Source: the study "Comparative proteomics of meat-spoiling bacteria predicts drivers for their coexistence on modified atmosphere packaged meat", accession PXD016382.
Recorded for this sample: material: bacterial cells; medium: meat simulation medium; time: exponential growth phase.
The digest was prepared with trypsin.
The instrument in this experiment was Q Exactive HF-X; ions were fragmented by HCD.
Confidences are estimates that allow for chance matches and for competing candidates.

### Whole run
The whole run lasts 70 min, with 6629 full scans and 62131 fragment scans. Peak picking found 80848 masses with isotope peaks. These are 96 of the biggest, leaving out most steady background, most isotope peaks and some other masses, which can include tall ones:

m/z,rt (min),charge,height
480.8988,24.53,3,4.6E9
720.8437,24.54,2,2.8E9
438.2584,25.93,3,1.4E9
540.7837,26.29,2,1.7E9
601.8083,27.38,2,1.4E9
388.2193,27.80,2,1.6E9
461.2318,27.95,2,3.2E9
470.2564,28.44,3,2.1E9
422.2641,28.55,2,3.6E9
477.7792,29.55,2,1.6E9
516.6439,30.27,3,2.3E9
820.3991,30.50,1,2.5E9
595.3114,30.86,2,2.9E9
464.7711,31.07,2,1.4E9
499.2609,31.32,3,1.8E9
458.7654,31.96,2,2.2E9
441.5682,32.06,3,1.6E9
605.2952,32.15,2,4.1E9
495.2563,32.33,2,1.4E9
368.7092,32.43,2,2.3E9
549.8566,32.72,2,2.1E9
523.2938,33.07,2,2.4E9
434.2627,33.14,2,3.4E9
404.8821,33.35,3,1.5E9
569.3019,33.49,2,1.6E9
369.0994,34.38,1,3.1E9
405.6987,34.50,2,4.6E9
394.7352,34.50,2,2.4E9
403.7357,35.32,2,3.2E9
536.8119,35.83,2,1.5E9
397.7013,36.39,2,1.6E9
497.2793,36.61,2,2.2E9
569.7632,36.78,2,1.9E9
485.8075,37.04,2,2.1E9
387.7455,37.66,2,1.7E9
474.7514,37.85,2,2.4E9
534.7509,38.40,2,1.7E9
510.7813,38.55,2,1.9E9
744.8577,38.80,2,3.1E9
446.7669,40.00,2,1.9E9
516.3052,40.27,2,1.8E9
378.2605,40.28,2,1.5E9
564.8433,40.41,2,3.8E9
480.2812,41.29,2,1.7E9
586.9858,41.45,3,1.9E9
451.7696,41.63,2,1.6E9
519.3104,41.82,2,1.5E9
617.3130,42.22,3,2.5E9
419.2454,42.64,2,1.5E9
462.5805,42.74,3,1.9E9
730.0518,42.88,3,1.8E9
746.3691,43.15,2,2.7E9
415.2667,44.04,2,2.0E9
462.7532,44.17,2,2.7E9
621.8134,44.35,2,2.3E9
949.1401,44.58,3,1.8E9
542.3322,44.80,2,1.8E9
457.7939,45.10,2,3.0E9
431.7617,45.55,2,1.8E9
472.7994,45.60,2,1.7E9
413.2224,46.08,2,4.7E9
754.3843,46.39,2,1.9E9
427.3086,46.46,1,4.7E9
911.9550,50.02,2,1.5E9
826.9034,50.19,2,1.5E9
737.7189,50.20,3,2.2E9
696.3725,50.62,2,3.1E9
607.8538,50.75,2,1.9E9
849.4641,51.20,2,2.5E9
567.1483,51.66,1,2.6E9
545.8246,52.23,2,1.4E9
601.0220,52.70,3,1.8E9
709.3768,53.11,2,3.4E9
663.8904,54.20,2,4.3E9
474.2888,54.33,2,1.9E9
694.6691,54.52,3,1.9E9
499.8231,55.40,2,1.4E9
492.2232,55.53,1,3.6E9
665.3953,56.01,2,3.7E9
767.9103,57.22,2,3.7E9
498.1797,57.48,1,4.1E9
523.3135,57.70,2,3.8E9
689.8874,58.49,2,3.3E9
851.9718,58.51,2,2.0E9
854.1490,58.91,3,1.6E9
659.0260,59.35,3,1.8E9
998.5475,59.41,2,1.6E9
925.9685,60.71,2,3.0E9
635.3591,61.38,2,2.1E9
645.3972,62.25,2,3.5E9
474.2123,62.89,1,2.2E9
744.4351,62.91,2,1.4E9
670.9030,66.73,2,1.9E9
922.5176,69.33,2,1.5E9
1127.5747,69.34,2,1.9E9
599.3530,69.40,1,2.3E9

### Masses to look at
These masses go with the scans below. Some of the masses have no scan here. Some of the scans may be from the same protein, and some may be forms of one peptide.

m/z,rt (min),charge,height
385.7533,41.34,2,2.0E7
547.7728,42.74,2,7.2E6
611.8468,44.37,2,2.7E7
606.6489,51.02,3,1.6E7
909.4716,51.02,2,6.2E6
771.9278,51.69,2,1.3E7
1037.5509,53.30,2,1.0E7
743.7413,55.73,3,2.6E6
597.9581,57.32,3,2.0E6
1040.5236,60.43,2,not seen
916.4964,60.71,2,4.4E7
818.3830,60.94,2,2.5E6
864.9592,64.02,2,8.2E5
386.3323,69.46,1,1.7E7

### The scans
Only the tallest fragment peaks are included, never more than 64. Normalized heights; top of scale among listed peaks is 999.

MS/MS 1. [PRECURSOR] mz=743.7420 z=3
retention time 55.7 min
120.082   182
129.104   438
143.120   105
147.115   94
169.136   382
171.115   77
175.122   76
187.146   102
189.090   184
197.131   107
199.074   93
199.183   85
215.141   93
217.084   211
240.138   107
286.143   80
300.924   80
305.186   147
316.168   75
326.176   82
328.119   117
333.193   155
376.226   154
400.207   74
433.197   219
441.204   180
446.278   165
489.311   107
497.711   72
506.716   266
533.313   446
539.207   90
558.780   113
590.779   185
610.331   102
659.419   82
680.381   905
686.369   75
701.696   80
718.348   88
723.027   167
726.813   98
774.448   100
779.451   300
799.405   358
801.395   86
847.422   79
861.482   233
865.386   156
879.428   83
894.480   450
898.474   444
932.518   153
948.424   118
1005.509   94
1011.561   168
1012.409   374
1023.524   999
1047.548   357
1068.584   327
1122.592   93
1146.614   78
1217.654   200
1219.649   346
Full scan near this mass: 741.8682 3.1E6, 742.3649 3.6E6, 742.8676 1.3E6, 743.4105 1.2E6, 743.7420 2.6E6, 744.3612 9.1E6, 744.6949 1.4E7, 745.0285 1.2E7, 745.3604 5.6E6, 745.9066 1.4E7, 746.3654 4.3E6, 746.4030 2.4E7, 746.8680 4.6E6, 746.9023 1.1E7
Interpretation: VRGEIEDVIGIDASDAVLASAK with an M+1 precursor
Certainty: 0.99
Alternative assignments: none found
Source protein: Elongation factor 4 (lepA, A0AAW9K4C0)
Matched peaks: 120.08 b2-NH3 2+; 129.10 y1-H2O; 147.12 y1; 286.14 internal-GID; 305.19 y3; 376.23 y4; 400.21 b7 2+; 489.31 y5; 659.42 y7; 774.45 y8; 799.41 b7; 861.48 y9; 898.47 b8; 932.52 y10; 1011.56 b9; 1047.55 y11; 1068.58 b10; 1217.65 y13

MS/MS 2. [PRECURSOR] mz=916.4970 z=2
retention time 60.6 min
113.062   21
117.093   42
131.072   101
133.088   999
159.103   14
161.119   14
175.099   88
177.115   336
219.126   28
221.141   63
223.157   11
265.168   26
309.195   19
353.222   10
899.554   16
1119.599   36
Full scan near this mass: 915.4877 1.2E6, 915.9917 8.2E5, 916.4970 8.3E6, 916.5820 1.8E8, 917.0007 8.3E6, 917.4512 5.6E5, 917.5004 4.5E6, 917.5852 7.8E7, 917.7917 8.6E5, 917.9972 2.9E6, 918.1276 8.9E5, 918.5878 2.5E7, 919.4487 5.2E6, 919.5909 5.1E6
Interpretation: QIGSVEVPQDAFMAVLK
Certainty: 0.60
Alternative assignments: something unlisted (confidence 0.40)
Source protein: Elongation factor 4 (lepA, A0AAW9K4C0), if the peptide is right
Matched peaks: 1119.60 y10

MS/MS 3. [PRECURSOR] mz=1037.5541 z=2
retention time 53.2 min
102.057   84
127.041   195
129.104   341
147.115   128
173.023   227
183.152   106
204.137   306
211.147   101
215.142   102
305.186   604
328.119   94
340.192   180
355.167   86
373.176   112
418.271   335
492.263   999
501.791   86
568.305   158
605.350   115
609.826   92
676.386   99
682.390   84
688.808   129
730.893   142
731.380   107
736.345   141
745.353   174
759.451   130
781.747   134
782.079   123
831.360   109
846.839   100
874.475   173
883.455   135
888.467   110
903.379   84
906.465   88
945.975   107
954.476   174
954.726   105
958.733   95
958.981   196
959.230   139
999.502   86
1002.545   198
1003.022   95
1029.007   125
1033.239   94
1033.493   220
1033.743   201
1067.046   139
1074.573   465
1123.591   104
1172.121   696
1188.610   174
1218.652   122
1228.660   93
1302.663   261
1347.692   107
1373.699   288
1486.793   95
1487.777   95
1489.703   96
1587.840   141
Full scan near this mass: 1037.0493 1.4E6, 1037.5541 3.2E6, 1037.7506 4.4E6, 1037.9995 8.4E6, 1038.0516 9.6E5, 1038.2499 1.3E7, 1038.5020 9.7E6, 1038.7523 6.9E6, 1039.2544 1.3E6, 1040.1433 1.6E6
Interpretation: VGDTITLANNPATEALPGYR with an M+1 precursor
Certainty: 0.99
Alternative assignments: none found
Source protein: Elongation factor 4 (lepA, A0AAW9K4C0)
Matched peaks: 102.06 imm E; 129.10 a2; 355.17 b4-H2O; 373.18 b4; 492.26 y4; 605.35 y5; 676.39 y6; 682.39 b7-H2O; 888.47 y8-H2O; 906.47 y8; 1074.57 y10; 1188.61 y11; 1302.66 y12; 1373.70 y13; 1486.79 y14; 1587.84 y15

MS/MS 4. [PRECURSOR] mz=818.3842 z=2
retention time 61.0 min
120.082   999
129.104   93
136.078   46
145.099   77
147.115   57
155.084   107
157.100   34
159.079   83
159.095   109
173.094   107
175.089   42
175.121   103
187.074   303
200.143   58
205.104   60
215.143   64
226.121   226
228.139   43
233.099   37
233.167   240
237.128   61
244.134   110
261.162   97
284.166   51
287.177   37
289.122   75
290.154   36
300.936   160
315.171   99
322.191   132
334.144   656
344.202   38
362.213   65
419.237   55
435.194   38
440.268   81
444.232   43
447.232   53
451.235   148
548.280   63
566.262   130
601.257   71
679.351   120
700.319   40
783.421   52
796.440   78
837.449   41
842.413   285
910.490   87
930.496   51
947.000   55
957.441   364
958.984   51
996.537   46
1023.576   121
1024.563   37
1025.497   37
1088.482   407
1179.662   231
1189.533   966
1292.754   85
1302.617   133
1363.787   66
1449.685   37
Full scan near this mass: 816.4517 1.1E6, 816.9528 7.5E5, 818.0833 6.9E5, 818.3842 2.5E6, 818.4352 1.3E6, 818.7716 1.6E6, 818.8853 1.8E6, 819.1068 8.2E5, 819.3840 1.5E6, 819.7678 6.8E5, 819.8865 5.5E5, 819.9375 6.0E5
Interpretation: GEFITMDYLDEFR
Certainty: 0.99
Alternative assignments: none found
Source protein: Elongation factor 4 (lepA, A0AAW9K4C0)
Matched peaks: 120.08 imm F; 136.08 imm Y; 159.08 a2; 175.12 y1; 187.07 b2; 205.10 internal-TM-CO; 215.14 internal-IT; 233.10 internal-TM; 233.17 internal-FI-CO; 261.16 internal-FI; 322.19 y2; 334.14 b3; 344.20 internal-FIT-H2O; 362.21 internal-FIT; 419.24 a4; 447.23 b4; 451.24 y3; 548.28 b5; 566.26 y4; 679.35 y5; 842.41 y6; 957.44 y7; 1088.48 y8; 1189.53 y9; 1302.62 y10; 1449.69 y11
Likely also present: ATAAFVGDDELAIGVLNGAIDHGVK, 3+, precursor 818.44. Ions: 147.12 y1; 173.09 b2; 244.13 b3; 315.17 b4; 440.27 y4; 796.44 y8; 910.49 y9; 1023.58 y10; 1179.66 y12; 1292.75 y13; 1363.79 y14

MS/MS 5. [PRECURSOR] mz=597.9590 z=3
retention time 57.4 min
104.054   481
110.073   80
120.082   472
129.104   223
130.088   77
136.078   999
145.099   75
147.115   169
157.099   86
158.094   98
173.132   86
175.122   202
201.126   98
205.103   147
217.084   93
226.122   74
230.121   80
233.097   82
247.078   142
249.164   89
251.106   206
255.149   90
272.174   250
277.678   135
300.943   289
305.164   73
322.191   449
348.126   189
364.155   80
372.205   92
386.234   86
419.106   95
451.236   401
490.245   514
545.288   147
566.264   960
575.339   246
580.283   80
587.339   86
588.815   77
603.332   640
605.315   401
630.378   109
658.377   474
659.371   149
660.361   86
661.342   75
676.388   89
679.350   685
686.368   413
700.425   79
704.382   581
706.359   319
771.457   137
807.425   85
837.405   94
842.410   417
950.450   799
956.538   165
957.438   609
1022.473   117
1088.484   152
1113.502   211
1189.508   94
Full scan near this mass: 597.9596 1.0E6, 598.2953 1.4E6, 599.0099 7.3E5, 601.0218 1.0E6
Relative to scan 4, the neutral mass is about 156.10 Da heavier. Shared peaks include scan 4's y1, y2, y3, y4, y5, y6, y7 and y8. Shifted by that mass: that scan's b3 to 490.25 (b4 here), b4 to 603.33 (b5 here), b5 to 704.38 (b6 here).
Interpretation: RGEFITMDYLDEFR
Certainty: 0.99
Alternative assignments: none found
Source protein: Elongation factor 4 (lepA, A0AAW9K4C0)
Matched peaks: 104.05 imm M; 120.08 imm F; 136.08 imm Y; 158.09 y1-NH3; 175.12 y1; 205.10 internal-TM-CO; 226.12 y3 2+; 233.10 internal-TM; 247.08 internal-MD; 305.16 y2-NH3; 322.19 y2; 348.13 internal-TMD; 451.24 y3; 490.25 b4; 566.26 y4; 575.34 a5; 603.33 b5; 661.34 y5-H2O; 676.39 a6; 679.35 y5; 686.37 b6-H2O; 704.38 b6; 842.41 y6; 950.45 b8; 957.44 y7; 1088.48 y8; 1113.50 b9
Likely also present: RFPGSIIANMTGFEPR, 3+, precursor 598.32. Ions: 272.17 y2; 545.29 b5; 605.32 y5; 658.38 b6; 706.36 y6; 771.46 b7; 837.41 y7; 956.54 b9

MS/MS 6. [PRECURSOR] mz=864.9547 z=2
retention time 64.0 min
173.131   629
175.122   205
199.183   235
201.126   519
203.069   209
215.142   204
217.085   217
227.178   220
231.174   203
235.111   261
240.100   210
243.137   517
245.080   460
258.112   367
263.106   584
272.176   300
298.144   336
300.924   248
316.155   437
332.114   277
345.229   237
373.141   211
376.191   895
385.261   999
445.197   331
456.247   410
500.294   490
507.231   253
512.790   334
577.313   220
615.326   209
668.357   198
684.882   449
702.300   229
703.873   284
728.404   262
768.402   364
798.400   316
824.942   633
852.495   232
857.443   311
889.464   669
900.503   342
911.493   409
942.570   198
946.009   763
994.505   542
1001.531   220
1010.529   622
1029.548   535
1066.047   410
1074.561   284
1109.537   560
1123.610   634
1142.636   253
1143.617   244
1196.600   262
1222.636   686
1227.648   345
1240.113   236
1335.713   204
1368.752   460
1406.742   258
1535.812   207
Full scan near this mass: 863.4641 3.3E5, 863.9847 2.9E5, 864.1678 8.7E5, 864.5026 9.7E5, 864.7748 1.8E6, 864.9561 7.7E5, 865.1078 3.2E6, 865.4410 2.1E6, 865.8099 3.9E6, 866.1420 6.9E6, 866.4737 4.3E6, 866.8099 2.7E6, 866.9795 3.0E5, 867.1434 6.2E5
Interpretation: DFLMVGDVGYITASIK
Certainty: 0.90
Alternative assignments: none found
Source protein: Elongation factor 4 (lepA, A0AAW9K4C0)
Matched peaks: 235.11 a2; 263.11 b2; 376.19 b3; 507.23 b4; 668.36 y13-H2O 2+; 852.50 y8; 1123.61 y11; 1335.71 y13-H2O
Likely also present: RFAPITVDEPTPEEAEEILLGLR, 3+, precursor 865.81. Ions: 175.12 y1; 345.23 y3; 900.50 b8; 942.57 y8; 1029.55 b9; 1227.65 b11; 1368.75 y12

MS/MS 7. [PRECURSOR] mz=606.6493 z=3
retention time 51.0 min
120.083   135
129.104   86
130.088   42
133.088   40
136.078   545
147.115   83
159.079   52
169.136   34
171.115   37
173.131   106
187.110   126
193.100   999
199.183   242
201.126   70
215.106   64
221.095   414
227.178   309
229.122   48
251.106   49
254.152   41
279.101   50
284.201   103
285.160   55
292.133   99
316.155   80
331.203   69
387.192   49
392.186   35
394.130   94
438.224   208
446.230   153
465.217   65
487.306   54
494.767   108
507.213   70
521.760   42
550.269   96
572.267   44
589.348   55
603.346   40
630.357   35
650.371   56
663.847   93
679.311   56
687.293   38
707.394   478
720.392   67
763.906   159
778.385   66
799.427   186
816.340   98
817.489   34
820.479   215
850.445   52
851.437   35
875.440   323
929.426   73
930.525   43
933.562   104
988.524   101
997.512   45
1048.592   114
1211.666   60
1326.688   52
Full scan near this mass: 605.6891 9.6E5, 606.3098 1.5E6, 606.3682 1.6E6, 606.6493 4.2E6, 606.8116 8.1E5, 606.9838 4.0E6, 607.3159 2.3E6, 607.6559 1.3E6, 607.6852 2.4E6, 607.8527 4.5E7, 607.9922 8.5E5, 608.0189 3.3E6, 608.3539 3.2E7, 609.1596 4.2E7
Interpretation: GYASLDYDLIGYRPSK
Certainty: 0.99
Alternative assignments: none found
Source protein: Elongation factor 4 (lepA, A0AAW9K4C0)
Matched peaks: 129.10 y1-H2O; 130.09 y1-NH3; 136.08 imm Y; 147.12 y1; 159.08 internal-AS; 171.12 internal-IG; 173.13 internal-SL-CO; 193.10 a2; 199.18 internal-LI-CO; 201.13 internal-SL; 221.10 b2; 227.18 internal-LI; 229.12 internal-LD; 251.11 internal-DY-CO; 279.10 internal-DY; 284.20 internal-LIG; 292.13 b3; 316.16 internal-SLD; 331.20 y3; 387.19 internal-ASLD; 392.19 internal-LDY; 394.13 internal-DYD; 487.31 y4; 507.21 internal-LDYD; 650.37 y5; 663.85 y11 2+; 707.39 y6; 720.39 y12 2+; 763.91 y13 2+; 799.43 y14 2+; 820.48 y7; 933.56 y8; 1048.59 y9; 1211.67 y10; 1326.69 y11
Likely also present: DVFGYAIPSDK, 2+, precursor 606.31. Ions: 215.11 b2; 446.23 y4; 630.36 y6; 850.45 y8; 997.51 y9

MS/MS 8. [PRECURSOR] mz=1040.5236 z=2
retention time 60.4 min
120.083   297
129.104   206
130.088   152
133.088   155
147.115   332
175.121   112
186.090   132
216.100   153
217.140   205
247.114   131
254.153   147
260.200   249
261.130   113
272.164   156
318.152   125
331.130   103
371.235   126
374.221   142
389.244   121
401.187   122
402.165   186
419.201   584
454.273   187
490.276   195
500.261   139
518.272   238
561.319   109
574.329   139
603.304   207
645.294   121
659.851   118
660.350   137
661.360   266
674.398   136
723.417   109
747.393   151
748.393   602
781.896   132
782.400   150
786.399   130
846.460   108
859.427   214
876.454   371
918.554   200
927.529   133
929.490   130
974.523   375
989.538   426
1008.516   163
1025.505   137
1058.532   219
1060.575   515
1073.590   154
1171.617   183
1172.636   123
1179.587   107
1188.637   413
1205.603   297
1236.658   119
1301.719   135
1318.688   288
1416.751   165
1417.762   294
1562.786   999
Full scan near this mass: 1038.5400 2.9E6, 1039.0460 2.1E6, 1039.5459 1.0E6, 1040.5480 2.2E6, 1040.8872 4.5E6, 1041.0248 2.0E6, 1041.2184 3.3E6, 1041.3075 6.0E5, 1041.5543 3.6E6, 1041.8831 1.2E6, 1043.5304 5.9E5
Interpretation: ASIM(ox)VPNDYVGAVMEIAQR
Certainty: 0.90
Alternative assignments: none found
Source protein: Elongation factor 4 (lepA, A0AAW9K4C0)
Matched peaks: 175.12 y1; 254.15 b3-H2O; 272.16 b3; 374.22 y3; 401.19 b4-H2O; 419.20 b4; 454.27 b5-CH4SO; 490.28 a5; 500.26 b5-H2O; 518.27 b5; 747.39 y6; 781.90 y14 2+; 782.40 y14 2+ isotope; 846.46 y7; 974.52 y9; 1073.59 y10; 1236.66 y11; 1562.79 y14

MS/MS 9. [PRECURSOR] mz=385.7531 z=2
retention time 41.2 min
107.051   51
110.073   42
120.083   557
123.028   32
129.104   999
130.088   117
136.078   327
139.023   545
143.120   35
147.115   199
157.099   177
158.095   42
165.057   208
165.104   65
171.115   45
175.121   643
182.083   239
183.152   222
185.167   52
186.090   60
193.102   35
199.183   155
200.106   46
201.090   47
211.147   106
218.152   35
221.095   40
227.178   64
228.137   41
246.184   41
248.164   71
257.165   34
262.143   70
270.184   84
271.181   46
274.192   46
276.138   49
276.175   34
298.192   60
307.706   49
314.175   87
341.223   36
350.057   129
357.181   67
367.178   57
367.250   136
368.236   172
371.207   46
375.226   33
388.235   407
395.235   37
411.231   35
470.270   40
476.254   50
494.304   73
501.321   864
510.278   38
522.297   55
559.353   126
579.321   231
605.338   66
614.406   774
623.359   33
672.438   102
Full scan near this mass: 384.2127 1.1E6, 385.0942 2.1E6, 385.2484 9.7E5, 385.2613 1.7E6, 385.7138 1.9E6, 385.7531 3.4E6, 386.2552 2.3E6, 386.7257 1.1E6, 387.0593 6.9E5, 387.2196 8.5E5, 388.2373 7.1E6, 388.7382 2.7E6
Interpretation: GVILNVR
Certainty: 0.80
Alternative assignments: something unlisted (confidence 0.20)
Source protein: Elongation factor 4 (lepA, A0AAW9K4C0), if the peptide is right
Matched peaks: 129.10 a2; 157.10 b2; 158.10 y1-NH3; 175.12 y1; 199.18 internal-IL-CO; 227.18 internal-IL; 228.14 internal-LN; 257.17 y2-NH3; 270.18 b3; 274.19 y2; 307.71 y5 2+; 341.22 internal-ILN; 371.21 y3-NH3; 388.24 y3; 501.32 y4; 614.41 y5

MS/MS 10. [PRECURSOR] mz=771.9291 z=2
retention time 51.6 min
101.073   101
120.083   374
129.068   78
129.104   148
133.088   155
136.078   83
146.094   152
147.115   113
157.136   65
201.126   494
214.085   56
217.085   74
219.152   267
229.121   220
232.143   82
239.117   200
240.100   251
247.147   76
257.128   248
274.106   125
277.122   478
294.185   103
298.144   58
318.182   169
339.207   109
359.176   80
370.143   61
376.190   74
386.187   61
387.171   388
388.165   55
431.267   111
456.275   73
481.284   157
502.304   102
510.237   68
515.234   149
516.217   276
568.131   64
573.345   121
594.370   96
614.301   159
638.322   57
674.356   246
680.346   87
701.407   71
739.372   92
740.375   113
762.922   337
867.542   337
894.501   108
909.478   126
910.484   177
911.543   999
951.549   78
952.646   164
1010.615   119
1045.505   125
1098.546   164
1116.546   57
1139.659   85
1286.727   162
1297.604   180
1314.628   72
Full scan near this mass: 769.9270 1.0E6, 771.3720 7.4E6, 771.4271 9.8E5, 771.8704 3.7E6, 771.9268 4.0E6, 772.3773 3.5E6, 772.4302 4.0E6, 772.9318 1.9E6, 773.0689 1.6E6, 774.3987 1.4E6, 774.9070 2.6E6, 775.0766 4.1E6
Interpretation: QQFEVPIQAAIGNK
Certainty: 0.99
Alternative assignments: none found
Source protein: Elongation factor 4 (lepA, A0AAW9K4C0)
Matched peaks: 101.07 a1; 120.08 imm F; 129.10 y1-H2O; 147.12 y1; 201.13 internal-EV-CO; 229.12 internal-EV; 239.12 b2-H2O; 240.10 b2-NH3; 257.13 b2; 277.12 internal-FE; 318.18 y3; 339.21 internal-PIQ; 376.19 internal-FEV; 386.19 b3-H2O; 387.17 b3-NH3; 431.27 y4; 456.28 y9 2+; 481.28 internal-PIQAA; 502.30 y5; 515.23 b4-H2O; 516.22 b4-NH3; 573.35 y6; 594.37 internal-PIQAAI; 614.30 b5-H2O; 701.41 y7; 762.92 parent-H2O 2+; 911.54 y9; 1010.62 y10; 1139.66 y11; 1286.73 y12

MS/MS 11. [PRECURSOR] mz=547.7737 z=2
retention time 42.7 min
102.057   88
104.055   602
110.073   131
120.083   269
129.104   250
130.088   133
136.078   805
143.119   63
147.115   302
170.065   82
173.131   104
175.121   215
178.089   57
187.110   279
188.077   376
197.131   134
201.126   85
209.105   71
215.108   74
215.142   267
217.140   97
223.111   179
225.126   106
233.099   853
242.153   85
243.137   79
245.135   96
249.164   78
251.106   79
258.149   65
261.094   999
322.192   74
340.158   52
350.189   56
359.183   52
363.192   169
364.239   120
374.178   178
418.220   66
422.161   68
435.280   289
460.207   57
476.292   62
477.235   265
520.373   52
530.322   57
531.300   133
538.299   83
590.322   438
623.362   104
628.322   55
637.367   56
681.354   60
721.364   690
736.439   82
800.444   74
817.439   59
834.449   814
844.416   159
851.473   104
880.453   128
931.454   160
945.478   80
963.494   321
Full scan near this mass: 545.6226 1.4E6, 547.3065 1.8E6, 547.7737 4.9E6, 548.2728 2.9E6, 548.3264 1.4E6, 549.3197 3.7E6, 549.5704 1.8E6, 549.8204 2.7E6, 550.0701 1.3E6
Interpretation: MEIMLNSEK
Certainty: 0.99
Alternative assignments: none found
Source protein: Elongation factor 4 (lepA, A0AAW9K4C0)
Matched peaks: 102.06 imm E; 104.06 imm M; 129.10 y1-H2O; 130.09 y1-NH3; 147.12 y1; 215.14 internal-EI-CO; 217.14 internal-IM-CO; 225.13 internal-EI-H2O; 233.10 a2; 243.14 internal-EI; 245.14 internal-IM; 258.15 y2-H2O; 261.09 b2; 363.19 y3; 374.18 b3; 460.21 y4-NH3; 477.24 y4; 590.32 y5; 721.36 y6; 834.45 y7; 945.48 y8-H2O; 963.49 y8

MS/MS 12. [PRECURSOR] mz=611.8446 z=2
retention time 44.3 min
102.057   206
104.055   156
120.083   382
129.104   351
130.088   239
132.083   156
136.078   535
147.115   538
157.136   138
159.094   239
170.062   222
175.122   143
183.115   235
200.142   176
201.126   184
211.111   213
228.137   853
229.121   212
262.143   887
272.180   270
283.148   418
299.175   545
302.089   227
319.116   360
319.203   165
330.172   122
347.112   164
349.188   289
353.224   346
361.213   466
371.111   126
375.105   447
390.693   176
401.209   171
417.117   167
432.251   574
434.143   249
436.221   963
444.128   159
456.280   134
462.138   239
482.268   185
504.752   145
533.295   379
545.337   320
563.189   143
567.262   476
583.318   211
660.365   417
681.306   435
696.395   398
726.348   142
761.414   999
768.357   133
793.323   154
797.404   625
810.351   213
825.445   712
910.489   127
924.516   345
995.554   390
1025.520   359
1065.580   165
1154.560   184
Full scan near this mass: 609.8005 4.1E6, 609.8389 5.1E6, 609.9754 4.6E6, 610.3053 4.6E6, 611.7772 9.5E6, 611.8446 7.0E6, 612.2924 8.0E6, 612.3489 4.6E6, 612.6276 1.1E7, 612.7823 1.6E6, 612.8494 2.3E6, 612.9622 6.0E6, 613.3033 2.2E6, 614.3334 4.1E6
Interpretation: LNAVELTYTAK
Certainty: 0.99
Alternative assignments: none found
Source protein: Elongation factor 4 (lepA, A0AAW9K4C0)
Matched peaks: 102.06 imm E; 129.10 y1-H2O; 130.09 y1-NH3; 136.08 imm Y; 147.12 y1; 200.14 a2; 201.13 y2-NH3; 211.11 b2-NH3; 228.14 b2; 299.18 b3; 319.20 y3; 482.27 y4; 583.32 y5; 696.40 y6; 825.45 y7; 924.52 y8; 995.55 y9
Likely also present: WIRPEDLDENMSSSR, 3+, precursor 612.29. Ions: 175.12 y1; 349.19 y3; 436.22 y4; 456.28 b3; 567.26 y5; 681.31 y6; 797.40 b6; 810.35 y7; 910.49 b7; 1025.52 b8; 1154.56 b9

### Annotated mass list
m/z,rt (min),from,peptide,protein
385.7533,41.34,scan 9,GVILNVR (uncertain),"lepA, if the peptide is right"
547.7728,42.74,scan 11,MEIMLNSEK,lepA
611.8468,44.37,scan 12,LNAVELTYTAK,lepA
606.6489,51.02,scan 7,GYASLDYDLIGYRPSK,lepA
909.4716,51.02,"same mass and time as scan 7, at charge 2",GYASLDYDLIGYRPSK,lepA
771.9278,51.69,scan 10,QQFEVPIQAAIGNK,lepA
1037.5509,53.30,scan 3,VGDTITLANNPATEALPGYR with an M+1 precursor,lepA
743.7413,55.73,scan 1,VRGEIEDVIGIDASDAVLASAK with an M+1 precursor,lepA
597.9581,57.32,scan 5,RGEFITMDYLDEFR,lepA
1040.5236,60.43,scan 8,ASIM(ox)VPNDYVGAVMEIAQR,lepA
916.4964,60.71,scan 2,QIGSVEVPQDAFMAVLK (uncertain),"lepA, if the peptide is right"
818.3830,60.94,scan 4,GEFITMDYLDEFR,lepA
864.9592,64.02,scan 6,DFLMVGDVGYITASIK,lepA
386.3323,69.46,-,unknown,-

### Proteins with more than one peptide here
- Scans 1, 3, 4, 5, 6, 7, 8, 10, 11 and 12: 10 peptides of Elongation factor 4 (lepA, A0AAW9K4C0). These scans cover residues 65-75, 152-173, 257-272, 279-298, 415-433, 435-448, 474-489, 493-501 and 532-545 of its 611 residues. Scans 2 and 9 may belong here too.